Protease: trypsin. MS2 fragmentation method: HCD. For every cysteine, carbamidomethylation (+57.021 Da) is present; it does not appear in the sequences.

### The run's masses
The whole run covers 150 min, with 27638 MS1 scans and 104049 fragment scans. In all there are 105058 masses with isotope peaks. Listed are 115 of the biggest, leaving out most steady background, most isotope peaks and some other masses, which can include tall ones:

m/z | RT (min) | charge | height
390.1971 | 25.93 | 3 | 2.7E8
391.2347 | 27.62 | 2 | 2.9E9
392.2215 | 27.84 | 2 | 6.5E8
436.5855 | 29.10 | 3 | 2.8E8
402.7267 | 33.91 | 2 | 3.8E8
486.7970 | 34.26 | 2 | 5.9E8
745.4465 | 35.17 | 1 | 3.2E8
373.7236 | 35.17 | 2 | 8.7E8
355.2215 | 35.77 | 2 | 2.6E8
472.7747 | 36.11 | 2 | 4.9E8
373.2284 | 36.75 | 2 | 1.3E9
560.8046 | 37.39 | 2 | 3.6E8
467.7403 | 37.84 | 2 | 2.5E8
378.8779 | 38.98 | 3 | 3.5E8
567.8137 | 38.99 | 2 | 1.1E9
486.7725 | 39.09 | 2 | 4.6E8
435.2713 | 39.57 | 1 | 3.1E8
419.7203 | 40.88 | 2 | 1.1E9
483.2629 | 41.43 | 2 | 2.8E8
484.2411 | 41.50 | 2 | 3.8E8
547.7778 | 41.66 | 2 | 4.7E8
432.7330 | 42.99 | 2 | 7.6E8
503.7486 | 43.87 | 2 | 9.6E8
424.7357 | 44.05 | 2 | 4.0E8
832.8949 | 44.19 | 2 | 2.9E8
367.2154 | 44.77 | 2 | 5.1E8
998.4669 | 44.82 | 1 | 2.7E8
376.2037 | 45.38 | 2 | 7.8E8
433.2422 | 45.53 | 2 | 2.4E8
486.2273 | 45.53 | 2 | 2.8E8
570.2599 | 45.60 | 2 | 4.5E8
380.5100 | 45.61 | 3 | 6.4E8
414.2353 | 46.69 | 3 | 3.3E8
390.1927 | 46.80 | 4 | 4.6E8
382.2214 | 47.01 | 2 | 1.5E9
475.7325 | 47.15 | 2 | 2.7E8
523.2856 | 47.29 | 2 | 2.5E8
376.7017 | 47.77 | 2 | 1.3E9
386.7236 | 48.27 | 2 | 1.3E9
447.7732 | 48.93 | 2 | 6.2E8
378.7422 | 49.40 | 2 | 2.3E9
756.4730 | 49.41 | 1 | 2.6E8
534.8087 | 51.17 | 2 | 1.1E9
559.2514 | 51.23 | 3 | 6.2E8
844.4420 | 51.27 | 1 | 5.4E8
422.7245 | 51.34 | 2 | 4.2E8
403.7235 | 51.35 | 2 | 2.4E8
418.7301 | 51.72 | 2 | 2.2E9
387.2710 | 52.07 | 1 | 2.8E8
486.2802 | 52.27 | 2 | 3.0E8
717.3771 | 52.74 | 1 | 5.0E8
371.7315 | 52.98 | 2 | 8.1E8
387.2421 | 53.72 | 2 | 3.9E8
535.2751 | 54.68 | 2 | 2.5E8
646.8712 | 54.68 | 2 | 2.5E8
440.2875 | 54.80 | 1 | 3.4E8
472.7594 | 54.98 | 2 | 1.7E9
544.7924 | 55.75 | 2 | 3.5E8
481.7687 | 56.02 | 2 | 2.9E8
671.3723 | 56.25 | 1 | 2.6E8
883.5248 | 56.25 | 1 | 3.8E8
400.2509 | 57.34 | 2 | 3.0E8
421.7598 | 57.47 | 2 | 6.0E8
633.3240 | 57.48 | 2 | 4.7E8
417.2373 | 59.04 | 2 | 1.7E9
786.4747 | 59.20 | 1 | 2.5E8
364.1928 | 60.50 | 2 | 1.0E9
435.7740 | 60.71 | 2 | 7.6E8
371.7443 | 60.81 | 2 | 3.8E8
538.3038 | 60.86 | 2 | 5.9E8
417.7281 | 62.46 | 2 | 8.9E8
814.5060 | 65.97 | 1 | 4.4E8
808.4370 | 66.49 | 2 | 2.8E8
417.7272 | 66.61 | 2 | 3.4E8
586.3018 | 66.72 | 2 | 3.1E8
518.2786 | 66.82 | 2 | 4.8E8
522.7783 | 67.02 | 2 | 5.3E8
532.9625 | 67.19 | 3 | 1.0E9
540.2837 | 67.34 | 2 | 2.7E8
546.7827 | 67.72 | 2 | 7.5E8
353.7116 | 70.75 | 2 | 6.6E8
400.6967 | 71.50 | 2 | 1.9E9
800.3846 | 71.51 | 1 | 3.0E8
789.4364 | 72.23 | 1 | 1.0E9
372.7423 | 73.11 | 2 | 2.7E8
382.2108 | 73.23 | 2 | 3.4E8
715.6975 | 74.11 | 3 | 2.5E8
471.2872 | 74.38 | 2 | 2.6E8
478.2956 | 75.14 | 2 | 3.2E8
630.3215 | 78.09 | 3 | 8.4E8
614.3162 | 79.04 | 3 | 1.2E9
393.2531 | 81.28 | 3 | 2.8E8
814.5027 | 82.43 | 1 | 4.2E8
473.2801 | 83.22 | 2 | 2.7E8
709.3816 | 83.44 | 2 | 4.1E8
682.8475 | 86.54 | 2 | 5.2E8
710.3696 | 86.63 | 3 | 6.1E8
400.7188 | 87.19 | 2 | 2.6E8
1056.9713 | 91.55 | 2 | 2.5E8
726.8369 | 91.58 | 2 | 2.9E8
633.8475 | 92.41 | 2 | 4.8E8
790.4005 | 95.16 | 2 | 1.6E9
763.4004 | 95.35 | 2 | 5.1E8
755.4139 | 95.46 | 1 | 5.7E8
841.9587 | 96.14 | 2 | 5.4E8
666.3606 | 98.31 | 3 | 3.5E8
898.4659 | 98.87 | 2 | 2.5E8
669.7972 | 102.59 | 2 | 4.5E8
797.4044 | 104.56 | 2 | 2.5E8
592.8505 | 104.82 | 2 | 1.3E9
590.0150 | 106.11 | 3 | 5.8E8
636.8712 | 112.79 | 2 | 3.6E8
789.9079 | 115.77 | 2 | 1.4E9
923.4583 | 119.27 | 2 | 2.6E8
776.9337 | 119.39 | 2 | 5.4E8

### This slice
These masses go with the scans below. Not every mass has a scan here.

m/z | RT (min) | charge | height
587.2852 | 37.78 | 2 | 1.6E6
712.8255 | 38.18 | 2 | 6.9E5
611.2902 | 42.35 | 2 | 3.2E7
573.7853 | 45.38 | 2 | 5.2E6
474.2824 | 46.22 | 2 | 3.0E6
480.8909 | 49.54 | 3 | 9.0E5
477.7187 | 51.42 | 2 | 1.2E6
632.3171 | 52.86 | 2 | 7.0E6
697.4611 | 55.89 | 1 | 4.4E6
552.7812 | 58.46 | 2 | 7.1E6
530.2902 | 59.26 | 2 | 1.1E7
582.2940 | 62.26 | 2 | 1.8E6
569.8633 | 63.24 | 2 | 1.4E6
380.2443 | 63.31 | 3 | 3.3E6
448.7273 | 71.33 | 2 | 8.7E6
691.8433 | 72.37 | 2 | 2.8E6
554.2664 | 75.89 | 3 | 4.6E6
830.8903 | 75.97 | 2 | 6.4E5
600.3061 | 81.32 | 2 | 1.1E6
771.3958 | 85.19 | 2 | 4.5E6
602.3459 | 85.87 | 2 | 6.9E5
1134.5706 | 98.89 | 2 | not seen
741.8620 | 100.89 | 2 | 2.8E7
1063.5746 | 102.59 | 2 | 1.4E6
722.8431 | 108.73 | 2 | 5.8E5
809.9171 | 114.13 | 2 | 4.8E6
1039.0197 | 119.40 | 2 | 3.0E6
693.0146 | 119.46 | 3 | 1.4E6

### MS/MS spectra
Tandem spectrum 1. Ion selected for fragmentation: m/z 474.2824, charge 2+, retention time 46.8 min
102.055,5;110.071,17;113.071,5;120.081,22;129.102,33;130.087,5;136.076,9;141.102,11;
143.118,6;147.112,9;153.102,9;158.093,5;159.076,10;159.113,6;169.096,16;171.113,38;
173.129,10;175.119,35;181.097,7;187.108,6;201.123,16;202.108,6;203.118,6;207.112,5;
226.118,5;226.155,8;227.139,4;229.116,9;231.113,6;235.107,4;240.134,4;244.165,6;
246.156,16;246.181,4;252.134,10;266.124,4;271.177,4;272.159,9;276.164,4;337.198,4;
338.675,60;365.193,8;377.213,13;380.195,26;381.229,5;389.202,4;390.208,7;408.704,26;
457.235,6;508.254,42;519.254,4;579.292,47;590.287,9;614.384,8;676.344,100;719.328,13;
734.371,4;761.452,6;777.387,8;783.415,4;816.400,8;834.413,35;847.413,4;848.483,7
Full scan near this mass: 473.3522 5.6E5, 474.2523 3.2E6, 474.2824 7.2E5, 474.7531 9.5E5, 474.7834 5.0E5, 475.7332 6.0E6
Fragment annotation:
- y1 +K, 147.112
- y2 +P, 244.165
- y5 +LEK, 614.384
- y6 +F, 761.452
- y6²⁺, 381.229
- y7 +S, 848.483
- b2 +VS, 187.108
- y1-H2O, 129.102
- y1-NH3, 130.087
- y2-H2O, 226.155
- y2-NH3, 227.139
- b2-H2O, 169.096
- a2, 159.113
- immonium E, 102.055
- immonium F, 120.081
Peptide candidates:
- VSFLEKPK	0.90

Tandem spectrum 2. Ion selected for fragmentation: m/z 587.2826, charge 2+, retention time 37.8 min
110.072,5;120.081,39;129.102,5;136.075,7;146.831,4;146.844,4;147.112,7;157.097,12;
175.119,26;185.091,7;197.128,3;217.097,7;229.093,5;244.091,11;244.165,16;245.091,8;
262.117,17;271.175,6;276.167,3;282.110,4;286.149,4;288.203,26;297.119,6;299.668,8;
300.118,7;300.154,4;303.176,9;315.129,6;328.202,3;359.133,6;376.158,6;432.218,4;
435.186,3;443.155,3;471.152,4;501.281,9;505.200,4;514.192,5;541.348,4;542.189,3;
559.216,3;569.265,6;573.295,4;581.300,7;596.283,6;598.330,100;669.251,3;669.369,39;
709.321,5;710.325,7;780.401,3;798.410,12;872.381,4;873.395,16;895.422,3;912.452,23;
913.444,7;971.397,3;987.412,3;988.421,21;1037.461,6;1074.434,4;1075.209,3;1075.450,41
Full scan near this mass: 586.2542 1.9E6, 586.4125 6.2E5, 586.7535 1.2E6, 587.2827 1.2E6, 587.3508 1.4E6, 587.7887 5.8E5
Fragment annotation:
- y1 +R, 175.119
- y2 +T, 276.167
- y4 +PQ, 501.281
- y5 +P, 598.330
- y5²⁺, 299.668
- y6 +A, 669.369
- y7 +E, 798.410
- y8 +N, 912.452
- b2 +FN, 262.117
- b3 +N, 376.158
- b4 +E, 505.200
- y5-NH3, 581.300
- y7-H2O, 780.401
- y8-NH3, 895.422
- b2-NH3, 245.091
- b3-NH3, 359.133
- b5-NH3, 559.216
- internal-NN, 229.093
- internal-NE, 244.091
- internal-NEA-H2O, 297.119
- internal-NEA, 315.129
- immonium F, 120.081
Peptide candidates:
- FNNEAPPQTR	0.99

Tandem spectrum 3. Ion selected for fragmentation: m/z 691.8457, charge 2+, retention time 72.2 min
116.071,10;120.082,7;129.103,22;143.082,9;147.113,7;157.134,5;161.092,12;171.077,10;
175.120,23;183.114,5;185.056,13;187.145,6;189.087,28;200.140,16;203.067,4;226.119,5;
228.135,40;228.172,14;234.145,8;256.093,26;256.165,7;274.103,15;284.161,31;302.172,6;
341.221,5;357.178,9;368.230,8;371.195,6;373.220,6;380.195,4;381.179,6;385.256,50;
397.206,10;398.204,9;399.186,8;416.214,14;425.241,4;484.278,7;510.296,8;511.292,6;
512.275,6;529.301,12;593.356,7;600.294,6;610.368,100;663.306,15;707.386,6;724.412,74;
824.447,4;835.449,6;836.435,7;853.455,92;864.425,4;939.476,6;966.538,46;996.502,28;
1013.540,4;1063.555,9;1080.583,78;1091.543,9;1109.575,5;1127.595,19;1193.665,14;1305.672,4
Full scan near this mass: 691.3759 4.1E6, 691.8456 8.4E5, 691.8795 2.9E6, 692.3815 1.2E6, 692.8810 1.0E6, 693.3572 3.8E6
Fragment annotation:
- y1 +K, 147.113
- y2 +S, 234.145
- y3 +Y, 397.206
- y4 +I, 510.296
- y7 +QSV, 824.447
- y8 +D, 939.476
- y9 +G, 996.502
- y10 +L, 1109.575
- b2 +DS, 203.067
- b3 +A, 274.103
- y1-H2O, 129.103
- b2-H2O, 185.056
- b3-H2O, 256.093
Peptide candidates:
- DSALGDQSVIYSK	0.90

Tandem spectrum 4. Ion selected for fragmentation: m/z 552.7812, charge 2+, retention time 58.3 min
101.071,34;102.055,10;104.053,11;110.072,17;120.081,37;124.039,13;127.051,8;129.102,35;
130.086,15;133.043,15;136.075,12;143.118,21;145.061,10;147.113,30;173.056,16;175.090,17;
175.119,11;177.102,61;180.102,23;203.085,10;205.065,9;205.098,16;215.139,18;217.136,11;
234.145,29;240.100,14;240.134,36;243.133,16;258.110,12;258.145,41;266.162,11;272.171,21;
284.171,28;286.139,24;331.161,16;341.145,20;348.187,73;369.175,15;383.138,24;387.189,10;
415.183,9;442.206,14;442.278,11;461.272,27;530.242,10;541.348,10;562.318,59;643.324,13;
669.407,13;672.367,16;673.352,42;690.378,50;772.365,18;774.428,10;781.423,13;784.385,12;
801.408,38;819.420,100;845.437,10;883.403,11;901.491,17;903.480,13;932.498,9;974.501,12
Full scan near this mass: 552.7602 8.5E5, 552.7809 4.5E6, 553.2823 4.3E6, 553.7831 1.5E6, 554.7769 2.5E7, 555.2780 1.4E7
Fragment annotation:
- y1 +K, 147.113
- y2 +S, 234.145
- y3 +N, 348.187
- y4 +I, 461.272
- y5 +T, 562.318
- y6 +Q, 690.378
- y7 +E, 819.420
- y8 +I, 932.498
- b2 +N[+0.9840]G, 173.056
- b3 +I, 286.139
- b4 +E, 415.183
- y1-H2O, 129.102
- y1-NH3, 130.086
- y3-NH3, 331.161
- y6-H2O, 672.367
- y6-NH3, 673.352
- y7-H2O, 801.408
- a2, 145.061
- a3, 258.145
- a4, 387.189
- internal-TI, 215.139
- internal-EQ-H2O, 240.100
- internal-IE, 243.133
- internal-EQ, 258.110
- immonium Q, 101.071
- immonium E, 102.055
Peptide candidates:
- N[+0.9840]GIEQTINSK	0.98

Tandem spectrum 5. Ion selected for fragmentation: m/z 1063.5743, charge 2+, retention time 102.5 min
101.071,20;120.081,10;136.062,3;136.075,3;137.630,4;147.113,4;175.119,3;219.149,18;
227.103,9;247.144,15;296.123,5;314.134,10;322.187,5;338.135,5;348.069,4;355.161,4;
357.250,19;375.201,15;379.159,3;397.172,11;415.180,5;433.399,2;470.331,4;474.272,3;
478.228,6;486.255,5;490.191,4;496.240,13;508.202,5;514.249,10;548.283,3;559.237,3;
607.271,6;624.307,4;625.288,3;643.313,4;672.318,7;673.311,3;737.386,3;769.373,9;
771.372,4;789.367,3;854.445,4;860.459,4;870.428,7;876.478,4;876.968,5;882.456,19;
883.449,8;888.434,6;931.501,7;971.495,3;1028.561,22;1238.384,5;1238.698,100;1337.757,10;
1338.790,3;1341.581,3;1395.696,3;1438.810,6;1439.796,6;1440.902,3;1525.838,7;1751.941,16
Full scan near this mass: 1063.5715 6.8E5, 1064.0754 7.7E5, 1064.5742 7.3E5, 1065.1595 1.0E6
Fragment annotation:
- y1 +K, 147.113
- y3 +PI, 357.250
- y4 +I, 470.331
- y8, 860.459
- y9 +A, 931.501
- y10 +P, 1028.561
- y12 +PL, 1238.698
- y13 +V, 1337.757
- y14 +T, 1438.810
- y15 +S, 1525.838
- y17 +PE, 1751.941
- y17²⁺, 876.478
- b2 +FV, 247.144
- b3 +Q, 375.201
- b7, 789.367
- b8 +V, 888.434
- b7-H2O, 771.372
- b8-H2O, 870.428
- a2, 219.149
- internal-PE, 227.103
- internal-PES-H2O, 296.123
- internal-PES, 314.134
- internal-QPE, 355.161
- internal-PEST, 415.180
- internal-PESTV, 514.249
- internal-PASSSE, 559.237
- immonium Q, 101.071
- immonium F, 120.081
Peptide candidates:
- FVQPESTVPLPASSSEIPIK	0.99

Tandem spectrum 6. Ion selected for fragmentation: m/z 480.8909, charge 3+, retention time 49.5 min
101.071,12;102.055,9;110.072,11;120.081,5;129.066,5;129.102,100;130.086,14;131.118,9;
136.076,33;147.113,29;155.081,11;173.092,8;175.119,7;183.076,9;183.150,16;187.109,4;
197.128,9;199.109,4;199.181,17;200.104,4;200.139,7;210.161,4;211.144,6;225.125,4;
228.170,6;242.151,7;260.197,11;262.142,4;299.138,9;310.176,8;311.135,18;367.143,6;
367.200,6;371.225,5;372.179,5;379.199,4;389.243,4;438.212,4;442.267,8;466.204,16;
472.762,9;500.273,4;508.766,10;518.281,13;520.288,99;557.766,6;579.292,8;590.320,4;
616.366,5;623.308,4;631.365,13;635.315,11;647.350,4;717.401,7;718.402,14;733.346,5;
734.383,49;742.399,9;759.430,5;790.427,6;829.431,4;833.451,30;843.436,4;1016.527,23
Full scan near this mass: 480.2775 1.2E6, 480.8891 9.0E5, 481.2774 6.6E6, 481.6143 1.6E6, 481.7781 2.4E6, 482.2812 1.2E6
Fragment annotation:
- y1 +K, 147.113
- y2 +D, 262.142
- y6, 733.346
- b3 +HND, 367.143
- b4 +V, 466.204
- b5 +I, 579.292
- y1-H2O, 129.102
- y1-NH3, 130.086
- a4, 438.212
- immonium E, 102.055
- immonium H, 110.072
Peptide candidates:
- HNDVIENVEEDK	0.90

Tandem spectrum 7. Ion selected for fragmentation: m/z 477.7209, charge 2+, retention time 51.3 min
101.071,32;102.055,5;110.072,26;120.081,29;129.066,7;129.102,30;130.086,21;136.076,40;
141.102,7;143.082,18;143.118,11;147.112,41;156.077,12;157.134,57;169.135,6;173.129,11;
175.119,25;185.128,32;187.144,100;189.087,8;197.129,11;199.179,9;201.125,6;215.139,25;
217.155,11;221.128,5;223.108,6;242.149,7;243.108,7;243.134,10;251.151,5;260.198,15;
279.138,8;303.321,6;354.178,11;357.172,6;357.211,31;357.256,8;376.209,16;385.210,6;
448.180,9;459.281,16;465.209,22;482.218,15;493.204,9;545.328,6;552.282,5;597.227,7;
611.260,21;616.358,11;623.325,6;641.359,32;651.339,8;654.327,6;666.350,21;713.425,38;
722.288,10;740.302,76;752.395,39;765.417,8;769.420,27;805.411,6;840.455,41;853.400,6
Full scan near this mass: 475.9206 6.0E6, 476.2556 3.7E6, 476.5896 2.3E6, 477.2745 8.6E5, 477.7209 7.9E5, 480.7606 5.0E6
Fragment annotation:
- y1 +R, 175.119
- y3 +FC, 482.218
- y4 +E, 611.260
- y5 +E, 740.302
- b2 +TI, 215.139
- y5-H2O, 722.288
- b2-H2O, 197.129
- a2, 187.144
- immonium E, 102.055
- immonium F, 120.081
Peptide candidates:
- TIEEFCR	0.99

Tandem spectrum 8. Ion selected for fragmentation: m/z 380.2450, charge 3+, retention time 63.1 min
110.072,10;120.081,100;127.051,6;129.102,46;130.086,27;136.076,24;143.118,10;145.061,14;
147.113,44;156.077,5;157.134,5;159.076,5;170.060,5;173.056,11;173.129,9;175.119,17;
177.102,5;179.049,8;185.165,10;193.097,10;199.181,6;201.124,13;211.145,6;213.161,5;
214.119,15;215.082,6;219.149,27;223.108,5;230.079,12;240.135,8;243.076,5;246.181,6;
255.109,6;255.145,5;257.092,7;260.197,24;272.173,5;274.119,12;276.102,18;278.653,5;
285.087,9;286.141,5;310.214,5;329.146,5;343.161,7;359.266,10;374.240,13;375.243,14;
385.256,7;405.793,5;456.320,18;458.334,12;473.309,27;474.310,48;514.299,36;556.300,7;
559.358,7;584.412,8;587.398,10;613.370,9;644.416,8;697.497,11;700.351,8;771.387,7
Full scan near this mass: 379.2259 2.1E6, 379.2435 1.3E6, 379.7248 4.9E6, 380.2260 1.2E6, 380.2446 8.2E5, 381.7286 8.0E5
Fragment annotation:
- y1 +K, 147.113
- y2 +V, 246.181
- y3 +L, 359.266
- y4 +P, 456.320
- y5 +K, 584.412
- y6 +I, 697.497
- y7²⁺ +I, 405.793
- b2 +VN, 214.119
- b3 +D, 329.146
- y1-H2O, 129.102
- y1-NH3, 130.086
- p-H2O³⁺, 374.240
Peptide candidates:
- VNDIIKPLVK	0.99

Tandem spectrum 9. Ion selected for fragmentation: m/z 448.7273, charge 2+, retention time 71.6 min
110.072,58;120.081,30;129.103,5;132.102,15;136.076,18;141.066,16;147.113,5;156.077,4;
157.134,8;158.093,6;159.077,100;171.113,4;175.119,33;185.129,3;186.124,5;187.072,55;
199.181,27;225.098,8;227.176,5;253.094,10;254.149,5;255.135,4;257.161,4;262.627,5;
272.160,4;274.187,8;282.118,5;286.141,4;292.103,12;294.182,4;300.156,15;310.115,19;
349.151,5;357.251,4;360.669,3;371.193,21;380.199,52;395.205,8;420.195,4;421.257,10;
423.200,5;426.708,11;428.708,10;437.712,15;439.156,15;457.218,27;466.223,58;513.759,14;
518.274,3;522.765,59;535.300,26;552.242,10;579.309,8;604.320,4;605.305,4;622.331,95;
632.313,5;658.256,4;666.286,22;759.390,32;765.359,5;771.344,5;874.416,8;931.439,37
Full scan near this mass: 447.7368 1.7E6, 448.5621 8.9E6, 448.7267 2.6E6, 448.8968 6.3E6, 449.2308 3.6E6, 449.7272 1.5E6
Fragment annotation:
- y1 +L, 132.102
- b3 +DGH, 310.115
- b4 +E, 439.156
- b5 +I, 552.242
- b6 +N, 666.286
- b7 +V, 765.359
- b3-H2O, 292.103
- a3, 282.118
- immonium H, 110.072
Peptide candidates:
- DGHEINVL	0.60
- none of these	0.40

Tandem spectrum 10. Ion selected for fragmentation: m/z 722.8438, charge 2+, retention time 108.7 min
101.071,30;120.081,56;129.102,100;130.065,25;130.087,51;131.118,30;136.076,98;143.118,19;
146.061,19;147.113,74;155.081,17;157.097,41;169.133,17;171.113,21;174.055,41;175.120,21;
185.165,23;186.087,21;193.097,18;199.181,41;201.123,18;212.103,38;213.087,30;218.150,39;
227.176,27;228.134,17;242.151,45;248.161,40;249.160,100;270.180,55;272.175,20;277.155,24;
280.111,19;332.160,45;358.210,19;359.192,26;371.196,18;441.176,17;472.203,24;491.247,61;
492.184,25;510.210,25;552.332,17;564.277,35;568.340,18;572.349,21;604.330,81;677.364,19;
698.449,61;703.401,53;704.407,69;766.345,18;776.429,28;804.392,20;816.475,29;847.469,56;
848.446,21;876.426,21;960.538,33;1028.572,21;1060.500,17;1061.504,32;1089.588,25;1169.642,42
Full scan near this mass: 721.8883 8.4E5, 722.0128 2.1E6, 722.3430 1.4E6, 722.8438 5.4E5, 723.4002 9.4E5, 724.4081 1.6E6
Fragment annotation: -
Peptide candidates: not identified

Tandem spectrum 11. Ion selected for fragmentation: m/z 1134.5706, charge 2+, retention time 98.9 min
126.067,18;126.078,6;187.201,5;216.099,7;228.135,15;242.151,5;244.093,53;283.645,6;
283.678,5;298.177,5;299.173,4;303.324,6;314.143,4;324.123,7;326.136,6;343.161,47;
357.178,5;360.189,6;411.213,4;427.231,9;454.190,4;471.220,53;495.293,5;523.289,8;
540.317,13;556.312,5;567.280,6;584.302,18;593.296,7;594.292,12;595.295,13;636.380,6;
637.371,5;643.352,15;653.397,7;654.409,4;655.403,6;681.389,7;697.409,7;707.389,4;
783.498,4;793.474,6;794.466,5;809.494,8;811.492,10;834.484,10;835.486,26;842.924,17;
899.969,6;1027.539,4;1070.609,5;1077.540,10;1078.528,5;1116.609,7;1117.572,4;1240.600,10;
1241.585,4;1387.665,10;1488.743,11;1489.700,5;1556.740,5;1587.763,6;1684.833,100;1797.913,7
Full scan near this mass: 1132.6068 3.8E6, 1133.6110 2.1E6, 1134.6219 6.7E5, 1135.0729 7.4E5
Fragment annotation:
- y6, 643.352
- y10, 1077.540
- y11 +Y, 1240.600
- y12 +F, 1387.665
- y15 +PVT, 1684.833
- y15²⁺, 842.924
- y16 +I, 1797.913
- b2 +NE, 244.093
- b3 +V, 343.161
- b4 +Q, 471.220
- b5 +I, 584.302
- b3-NH3, 326.136
- b4-NH3, 454.190
- b5-NH3, 567.280
- a2, 216.099
- a5, 556.312
- internal-VQ, 228.135
- internal-QI, 242.151
- internal-PVT, 298.177
- internal-EVQ, 357.178
Peptide candidates:
- NEVQIPVTFYGYVDRPEGGK	0.90

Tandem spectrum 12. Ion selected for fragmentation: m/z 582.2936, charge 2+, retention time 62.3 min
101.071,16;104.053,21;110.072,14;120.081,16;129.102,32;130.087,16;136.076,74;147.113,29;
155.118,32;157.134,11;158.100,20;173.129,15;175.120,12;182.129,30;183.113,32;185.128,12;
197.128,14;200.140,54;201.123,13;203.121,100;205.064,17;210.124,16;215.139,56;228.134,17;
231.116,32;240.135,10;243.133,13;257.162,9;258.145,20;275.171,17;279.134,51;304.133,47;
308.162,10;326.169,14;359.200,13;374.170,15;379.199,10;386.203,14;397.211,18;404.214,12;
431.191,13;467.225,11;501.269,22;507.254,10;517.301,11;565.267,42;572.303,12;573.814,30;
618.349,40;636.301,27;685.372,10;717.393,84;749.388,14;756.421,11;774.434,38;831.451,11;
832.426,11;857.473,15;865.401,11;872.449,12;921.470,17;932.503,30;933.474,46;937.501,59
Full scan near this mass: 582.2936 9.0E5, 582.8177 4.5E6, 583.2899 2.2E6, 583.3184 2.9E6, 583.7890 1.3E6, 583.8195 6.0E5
Fragment annotation:
- y1 +R, 175.120
- y5, 507.254
- y7 +PL, 717.393
- y7²⁺, 359.200
- y8 +D, 832.426
- y9 +T, 933.474
- b2 +VM, 231.116
- a2, 203.121
- immonium M, 104.053
Peptide candidates:
- VMTDPLTGSSR	0.99

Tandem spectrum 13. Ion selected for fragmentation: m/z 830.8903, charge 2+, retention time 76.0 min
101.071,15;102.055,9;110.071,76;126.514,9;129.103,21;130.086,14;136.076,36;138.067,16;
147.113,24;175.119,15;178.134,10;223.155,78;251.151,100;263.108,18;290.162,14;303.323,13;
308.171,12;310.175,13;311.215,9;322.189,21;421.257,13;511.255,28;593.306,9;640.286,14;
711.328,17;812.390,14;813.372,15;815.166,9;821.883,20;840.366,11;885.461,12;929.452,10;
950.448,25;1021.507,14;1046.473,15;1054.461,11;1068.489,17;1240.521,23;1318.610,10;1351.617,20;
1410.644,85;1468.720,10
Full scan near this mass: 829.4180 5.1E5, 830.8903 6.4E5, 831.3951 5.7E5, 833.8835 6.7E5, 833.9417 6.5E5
Fragment annotation:
- y1 +K, 147.113
- y2 +Y, 310.175
- y4 +SN, 511.255
- y5 +E, 640.286
- y6 +A, 711.328
- y7 +E, 840.366
- y9 +LD, 1068.489
- y11 +GD, 1240.521
- y13 +GL, 1410.644
- b2 +HL, 251.151
- b3 +G, 308.171
- b4 +L, 421.257
- b6 +GD, 593.306
- b9 +LDE, 950.448
- b10 +A, 1021.507
- b13 +ESN, 1351.617
- y1-H2O, 129.103
- y1-NH3, 130.086
- b3-H2O, 290.162
- a2, 223.155
- p-H2O²⁺, 821.883
- immonium E, 102.055
- immonium H, 110.071
- immonium Y, 136.076
Peptide candidates:
- HLGLGDLDEAESNYK	0.99

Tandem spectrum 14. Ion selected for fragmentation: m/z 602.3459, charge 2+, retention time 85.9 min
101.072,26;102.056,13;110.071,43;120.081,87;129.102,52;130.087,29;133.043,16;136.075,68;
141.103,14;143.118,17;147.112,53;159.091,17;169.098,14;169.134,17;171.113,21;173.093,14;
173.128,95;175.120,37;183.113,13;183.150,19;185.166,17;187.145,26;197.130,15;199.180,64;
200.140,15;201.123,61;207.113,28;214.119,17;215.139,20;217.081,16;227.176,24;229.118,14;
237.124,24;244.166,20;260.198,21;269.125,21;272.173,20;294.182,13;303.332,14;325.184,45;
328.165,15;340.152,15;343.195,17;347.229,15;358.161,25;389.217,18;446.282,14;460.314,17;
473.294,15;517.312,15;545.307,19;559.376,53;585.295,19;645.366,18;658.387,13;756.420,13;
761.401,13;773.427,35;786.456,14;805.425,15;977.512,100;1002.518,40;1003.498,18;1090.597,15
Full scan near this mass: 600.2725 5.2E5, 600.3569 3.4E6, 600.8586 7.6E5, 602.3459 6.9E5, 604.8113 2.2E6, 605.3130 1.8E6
Fragment annotation:
- y1 +R, 175.120
- y5, 517.312
- y6 +Q, 645.366
- y7 +Q, 773.427
- y9 +GF, 977.512
- y10 +L, 1090.597
- b2 +IL, 227.176
- a2, 199.180
- internal-QQA, 328.165
- internal-ATGL, 343.195
- immonium Q, 101.072
- immonium F, 120.081
Peptide candidates:
- ILGFQQATGLR	0.99

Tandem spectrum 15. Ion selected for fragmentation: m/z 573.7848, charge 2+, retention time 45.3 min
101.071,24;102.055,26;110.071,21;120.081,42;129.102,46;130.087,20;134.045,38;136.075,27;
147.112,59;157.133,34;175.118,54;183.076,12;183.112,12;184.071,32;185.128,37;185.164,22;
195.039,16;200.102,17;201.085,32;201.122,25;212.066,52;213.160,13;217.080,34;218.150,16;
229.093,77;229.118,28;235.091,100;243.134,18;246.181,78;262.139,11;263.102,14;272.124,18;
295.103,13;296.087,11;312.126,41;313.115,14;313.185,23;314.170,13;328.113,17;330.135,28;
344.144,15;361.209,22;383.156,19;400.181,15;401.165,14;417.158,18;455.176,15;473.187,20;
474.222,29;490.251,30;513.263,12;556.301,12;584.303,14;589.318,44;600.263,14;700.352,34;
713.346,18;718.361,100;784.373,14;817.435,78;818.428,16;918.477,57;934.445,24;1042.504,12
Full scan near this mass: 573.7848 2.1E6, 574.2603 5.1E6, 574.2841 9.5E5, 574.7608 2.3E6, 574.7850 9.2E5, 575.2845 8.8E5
Fragment annotation:
- y1 +K, 147.112
- y2 +V, 246.181
- y3 +D, 361.209
- y4 +E, 490.251
- y5 +V, 589.318
- y6 +E, 718.361
- y7 +V, 817.435
- y8 +T, 918.477
- b2 +NN, 229.093
- y1-H2O, 129.102
- y1-NH3, 130.087
- y6-H2O, 700.352
- b2-NH3, 212.066
- b3-NH3, 313.115
- internal-VED, 344.144
- internal-EVED, 473.187
- immonium E, 102.055
Peptide candidates:
- NNTVEVEDVK	0.99

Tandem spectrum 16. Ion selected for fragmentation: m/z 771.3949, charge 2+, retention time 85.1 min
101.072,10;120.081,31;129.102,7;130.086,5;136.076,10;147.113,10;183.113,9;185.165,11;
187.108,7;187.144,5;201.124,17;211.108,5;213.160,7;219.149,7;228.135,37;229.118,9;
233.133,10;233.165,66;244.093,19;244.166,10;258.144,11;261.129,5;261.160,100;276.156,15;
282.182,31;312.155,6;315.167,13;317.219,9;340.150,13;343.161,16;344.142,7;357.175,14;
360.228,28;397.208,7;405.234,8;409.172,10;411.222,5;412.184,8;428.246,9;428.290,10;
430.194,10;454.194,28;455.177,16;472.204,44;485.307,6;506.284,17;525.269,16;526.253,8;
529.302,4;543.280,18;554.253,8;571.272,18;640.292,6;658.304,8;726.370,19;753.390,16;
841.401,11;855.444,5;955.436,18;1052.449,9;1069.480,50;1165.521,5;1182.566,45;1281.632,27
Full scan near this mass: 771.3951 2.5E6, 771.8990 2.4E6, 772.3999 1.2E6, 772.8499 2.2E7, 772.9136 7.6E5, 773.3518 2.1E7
Fragment annotation: -
Peptide candidates: unknown

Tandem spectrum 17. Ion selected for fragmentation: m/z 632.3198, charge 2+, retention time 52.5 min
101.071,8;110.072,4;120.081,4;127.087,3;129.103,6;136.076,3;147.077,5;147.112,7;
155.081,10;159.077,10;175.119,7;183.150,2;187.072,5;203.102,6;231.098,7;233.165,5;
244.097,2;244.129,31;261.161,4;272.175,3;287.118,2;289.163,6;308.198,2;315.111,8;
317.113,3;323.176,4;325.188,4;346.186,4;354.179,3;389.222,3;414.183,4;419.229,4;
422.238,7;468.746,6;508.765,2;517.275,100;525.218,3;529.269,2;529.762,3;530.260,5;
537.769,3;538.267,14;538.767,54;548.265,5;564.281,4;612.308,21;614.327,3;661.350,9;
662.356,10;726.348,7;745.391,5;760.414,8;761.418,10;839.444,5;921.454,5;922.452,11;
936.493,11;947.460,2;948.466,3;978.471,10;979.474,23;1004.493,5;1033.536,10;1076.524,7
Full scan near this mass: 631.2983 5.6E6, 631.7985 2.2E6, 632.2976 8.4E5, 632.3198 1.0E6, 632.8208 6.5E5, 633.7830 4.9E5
Fragment annotation:
- y1 +R, 175.119
- y2 +N, 289.163
- y5 +PPE, 612.308
- y6 +N, 726.348
- y7 +L, 839.444
- y8 +P, 936.493
- y8²⁺, 468.746
- y9 +P, 1033.536
- y9²⁺, 517.275
- b2 +TE, 231.098
- y9-NH3²⁺, 508.765
- a2, 203.102
- internal-PPL, 308.198
- internal-PLN, 325.188
- internal-PPLN, 422.238
Peptide candidates:
- TEPPLNPPENR	0.99

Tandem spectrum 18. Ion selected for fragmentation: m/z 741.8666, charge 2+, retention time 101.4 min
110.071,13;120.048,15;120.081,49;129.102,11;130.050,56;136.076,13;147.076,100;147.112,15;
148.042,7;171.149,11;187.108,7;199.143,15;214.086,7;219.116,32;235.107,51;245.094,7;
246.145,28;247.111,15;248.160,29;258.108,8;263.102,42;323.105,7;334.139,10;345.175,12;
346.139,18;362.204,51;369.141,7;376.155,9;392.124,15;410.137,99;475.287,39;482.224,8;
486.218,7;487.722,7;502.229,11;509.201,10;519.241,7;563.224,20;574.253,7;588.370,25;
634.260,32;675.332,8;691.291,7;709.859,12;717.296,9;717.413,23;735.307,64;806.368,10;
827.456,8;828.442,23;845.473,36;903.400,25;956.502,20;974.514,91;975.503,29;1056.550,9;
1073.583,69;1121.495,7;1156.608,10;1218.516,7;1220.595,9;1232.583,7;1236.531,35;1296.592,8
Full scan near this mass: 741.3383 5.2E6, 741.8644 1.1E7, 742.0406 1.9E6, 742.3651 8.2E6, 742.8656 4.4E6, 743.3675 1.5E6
Fragment annotation:
- y1 +K, 147.112
- y2 +T, 248.160
- y3 +N, 362.204
- y4 +L, 475.287
- y5 +L, 588.370
- y6 +E, 717.413
- y7 +Q, 845.473
- y8 +E, 974.514
- y9 +V, 1073.583
- b2 +DF, 263.102
- b3 +M[+15.9949], 410.137
- b4 +V, 509.201
- y1-H2O, 129.102
- y3-NH3, 345.175
- y7-H2O, 827.456
- y7-NH3, 828.442
- y8-H2O, 956.502
- y9-NH3, 1056.550
- b2-H2O, 245.094
- b3-CH4SO, 346.139
- b3-H2O, 392.124
- b5-CH4SO, 574.253
- a2, 235.107
- p-CH4SO²⁺, 709.859
- internal-M[+15.9949]V-CO, 219.116
- internal-M[+15.9949]V, 247.111
- internal-EQ, 258.108
- internal-M[+15.9949]VE, 376.155
- internal-VEQE, 486.218
- immonium F, 120.081
Peptide candidates:
- DFM[+15.9949]VEQELLNTK	0.90

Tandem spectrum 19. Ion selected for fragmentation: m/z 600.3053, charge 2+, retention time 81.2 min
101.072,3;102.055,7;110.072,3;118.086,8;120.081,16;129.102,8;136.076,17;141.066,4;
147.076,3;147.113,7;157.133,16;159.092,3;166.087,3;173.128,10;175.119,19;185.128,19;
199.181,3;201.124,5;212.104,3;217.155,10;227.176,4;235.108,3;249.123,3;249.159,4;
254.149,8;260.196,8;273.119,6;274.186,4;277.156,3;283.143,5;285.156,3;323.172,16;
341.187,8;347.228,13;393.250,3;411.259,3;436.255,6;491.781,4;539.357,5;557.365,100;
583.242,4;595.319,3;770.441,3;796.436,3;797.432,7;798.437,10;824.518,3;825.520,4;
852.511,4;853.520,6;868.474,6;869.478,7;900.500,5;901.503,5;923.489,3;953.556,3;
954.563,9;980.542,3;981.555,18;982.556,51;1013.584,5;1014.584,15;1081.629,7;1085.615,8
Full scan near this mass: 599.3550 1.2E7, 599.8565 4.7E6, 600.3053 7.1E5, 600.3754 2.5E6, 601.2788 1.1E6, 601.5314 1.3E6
Fragment annotation:
- y1 +R, 175.119
- y5, 595.319
- y8 +NTL, 923.489
- a2, 249.123
- immonium E, 102.055
- immonium F, 120.081
- immonium Y, 136.076
Peptide candidates:
- FENTLYSLGR	0.90

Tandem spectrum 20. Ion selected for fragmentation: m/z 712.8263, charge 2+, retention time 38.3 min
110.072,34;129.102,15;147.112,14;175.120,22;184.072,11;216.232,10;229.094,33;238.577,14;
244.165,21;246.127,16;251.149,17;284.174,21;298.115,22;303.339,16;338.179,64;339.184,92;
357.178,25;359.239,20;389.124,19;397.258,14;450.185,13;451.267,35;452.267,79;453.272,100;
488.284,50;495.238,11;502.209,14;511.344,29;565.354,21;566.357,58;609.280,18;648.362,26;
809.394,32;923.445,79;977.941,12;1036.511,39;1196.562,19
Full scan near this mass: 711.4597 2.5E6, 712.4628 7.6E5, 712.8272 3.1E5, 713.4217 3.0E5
Fragment annotation:
- y1 +K, 147.112
- y5, 495.238
- y6 +N, 609.280
- y8 +SL, 809.394
- y9 +N, 923.445
- y10 +I, 1036.511
- y11 +C, 1196.562
- b2 +NN, 229.094
- b3 +C, 389.124
- b4 +I, 502.209
- y1-H2O, 129.102
Peptide candidates:
- NNCINSLNSSSSK	0.99

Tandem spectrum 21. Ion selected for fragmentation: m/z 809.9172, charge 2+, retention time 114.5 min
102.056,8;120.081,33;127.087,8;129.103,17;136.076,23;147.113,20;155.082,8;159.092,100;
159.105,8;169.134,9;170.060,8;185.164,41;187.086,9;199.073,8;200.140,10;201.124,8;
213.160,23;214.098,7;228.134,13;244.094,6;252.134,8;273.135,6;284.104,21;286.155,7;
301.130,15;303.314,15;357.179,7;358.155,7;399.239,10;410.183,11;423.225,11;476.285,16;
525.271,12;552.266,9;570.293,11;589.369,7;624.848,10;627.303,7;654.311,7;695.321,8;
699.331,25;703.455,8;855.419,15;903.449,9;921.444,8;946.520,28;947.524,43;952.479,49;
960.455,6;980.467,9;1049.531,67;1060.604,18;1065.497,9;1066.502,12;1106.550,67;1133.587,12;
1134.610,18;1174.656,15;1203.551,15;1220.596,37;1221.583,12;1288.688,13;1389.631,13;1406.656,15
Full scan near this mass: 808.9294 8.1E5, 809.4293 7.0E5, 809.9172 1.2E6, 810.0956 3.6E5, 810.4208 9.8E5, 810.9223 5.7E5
Fragment annotation:
- y1 +K, 147.113
- y3 +FE, 423.225
- y4 +E, 552.266
- y5 +F, 699.331
- y7 +GV, 855.419
- y8 +P, 952.479
- y9 +P, 1049.531
- y9²⁺, 525.271
- y10 +G, 1106.550
- y11 +N, 1220.596
- b2 +IV, 213.160
- b3 +W, 399.239
- y1-H2O, 129.103
- y12-NH3, 1389.631
- y12-NH3²⁺, 695.321
- a2, 185.164
- internal-GP-CO, 127.087
- internal-GP, 155.082
- internal-GPP, 252.134
- internal-WN-CO, 273.135
- internal-VW, 286.155
- internal-WN, 301.130
- immonium E, 102.056
- immonium F, 120.081
- immonium W, 159.092
Peptide candidates:
- IVWNGPPGVFEFEK	0.99

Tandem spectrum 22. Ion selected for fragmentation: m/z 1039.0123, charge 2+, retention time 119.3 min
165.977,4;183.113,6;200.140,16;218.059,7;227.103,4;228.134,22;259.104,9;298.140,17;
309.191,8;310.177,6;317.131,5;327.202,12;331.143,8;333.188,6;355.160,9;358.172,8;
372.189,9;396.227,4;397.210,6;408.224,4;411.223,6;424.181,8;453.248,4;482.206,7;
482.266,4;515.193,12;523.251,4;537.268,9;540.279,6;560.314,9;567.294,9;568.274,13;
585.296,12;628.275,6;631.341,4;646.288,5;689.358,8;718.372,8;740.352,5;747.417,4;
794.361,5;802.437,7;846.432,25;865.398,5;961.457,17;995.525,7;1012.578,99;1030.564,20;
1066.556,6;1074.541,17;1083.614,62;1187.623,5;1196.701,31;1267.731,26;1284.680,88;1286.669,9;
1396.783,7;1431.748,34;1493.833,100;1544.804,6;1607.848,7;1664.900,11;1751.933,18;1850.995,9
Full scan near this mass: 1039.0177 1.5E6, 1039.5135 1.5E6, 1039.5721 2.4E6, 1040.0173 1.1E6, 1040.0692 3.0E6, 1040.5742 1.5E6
Fragment annotation:
- y5, 631.341
- y6 +S, 718.372
- y8 +GA, 846.432
- y9 +D, 961.457
- y10 +L, 1074.541
- y11 +I, 1187.623
- y12 +P, 1284.680
- y13 +F, 1431.748
- b6, 646.288
- b3-H2O, 298.140
- b4-H2O, 355.160
- b5-H2O, 515.193
- b6-H2O, 628.275
- internal-GCI, 331.143
Peptide candidates:
- ESVGCIFPILDGASQNEIK	0.99

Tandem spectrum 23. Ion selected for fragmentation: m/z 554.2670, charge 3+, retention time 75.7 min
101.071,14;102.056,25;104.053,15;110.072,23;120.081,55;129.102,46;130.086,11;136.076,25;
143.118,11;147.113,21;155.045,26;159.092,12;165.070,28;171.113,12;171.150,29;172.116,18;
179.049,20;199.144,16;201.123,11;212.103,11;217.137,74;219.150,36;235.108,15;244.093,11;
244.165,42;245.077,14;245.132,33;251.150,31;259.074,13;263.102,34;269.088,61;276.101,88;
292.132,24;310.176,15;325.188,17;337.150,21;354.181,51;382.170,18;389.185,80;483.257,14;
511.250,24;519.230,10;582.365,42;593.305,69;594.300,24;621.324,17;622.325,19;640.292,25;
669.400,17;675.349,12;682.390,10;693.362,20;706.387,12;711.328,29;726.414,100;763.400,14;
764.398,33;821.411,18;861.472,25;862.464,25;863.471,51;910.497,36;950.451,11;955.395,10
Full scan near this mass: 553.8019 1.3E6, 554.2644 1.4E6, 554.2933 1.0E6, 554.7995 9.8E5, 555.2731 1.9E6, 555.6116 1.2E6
The same neutral mass as scan 13, in a different charge state and at about the same time. Recurring here: that scan's b2, b6, b9, y1, y2, y4, y5 and y6.
Fragment annotation:
- y1 +K, 147.113
- y2 +Y, 310.176
- y4 +SN, 511.250
- y5 +E, 640.292
- y6 +A, 711.328
- y8 +DE, 955.395
- b2 +HL, 251.150
- b6, 593.305
- b7 +L, 706.387
- b8 +D, 821.411
- b9 +E, 950.451
- y1-H2O, 129.102
- y1-NH3, 130.086
- immonium E, 102.056
- immonium H, 110.072
- immonium Y, 136.076
Peptide candidates:
- HLGLGDLDEAESNYK	0.99

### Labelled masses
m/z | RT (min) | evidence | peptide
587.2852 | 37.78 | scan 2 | FNNEAPPQTR
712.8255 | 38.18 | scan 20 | NNCINSLNSSSSK
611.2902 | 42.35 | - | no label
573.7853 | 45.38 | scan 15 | NNTVEVEDVK
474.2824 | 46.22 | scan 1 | VSFLEKPK
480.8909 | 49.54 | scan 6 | HNDVIENVEEDK
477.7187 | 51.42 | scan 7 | TIEEFCR
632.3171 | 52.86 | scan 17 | TEPPLNPPENR
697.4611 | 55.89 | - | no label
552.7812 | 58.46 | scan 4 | N[+0.9840]GIEQTINSK
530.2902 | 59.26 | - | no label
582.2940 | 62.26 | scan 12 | VMTDPLTGSSR
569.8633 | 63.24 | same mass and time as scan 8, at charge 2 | VNDIIKPLVK
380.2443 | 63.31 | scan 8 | VNDIIKPLVK
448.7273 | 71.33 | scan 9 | DGHEINVL (uncertain)
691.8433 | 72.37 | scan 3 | DSALGDQSVIYSK
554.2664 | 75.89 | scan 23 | HLGLGDLDEAESNYK
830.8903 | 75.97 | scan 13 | HLGLGDLDEAESNYK
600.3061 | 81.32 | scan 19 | FENTLYSLGR
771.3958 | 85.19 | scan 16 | no label
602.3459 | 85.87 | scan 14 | ILGFQQATGLR
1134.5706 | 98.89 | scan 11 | NEVQIPVTFYGYVDRPEGGK
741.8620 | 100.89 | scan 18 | DFM[+15.9949]VEQELLNTK
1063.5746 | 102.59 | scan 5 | FVQPESTVPLPASSSEIPIK
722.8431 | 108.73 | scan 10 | no label
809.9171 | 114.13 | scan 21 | IVWNGPPGVFEFEK
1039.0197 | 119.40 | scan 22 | ESVGCIFPILDGASQNEIK
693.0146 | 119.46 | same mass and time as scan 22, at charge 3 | ESVGCIFPILDGASQNEIK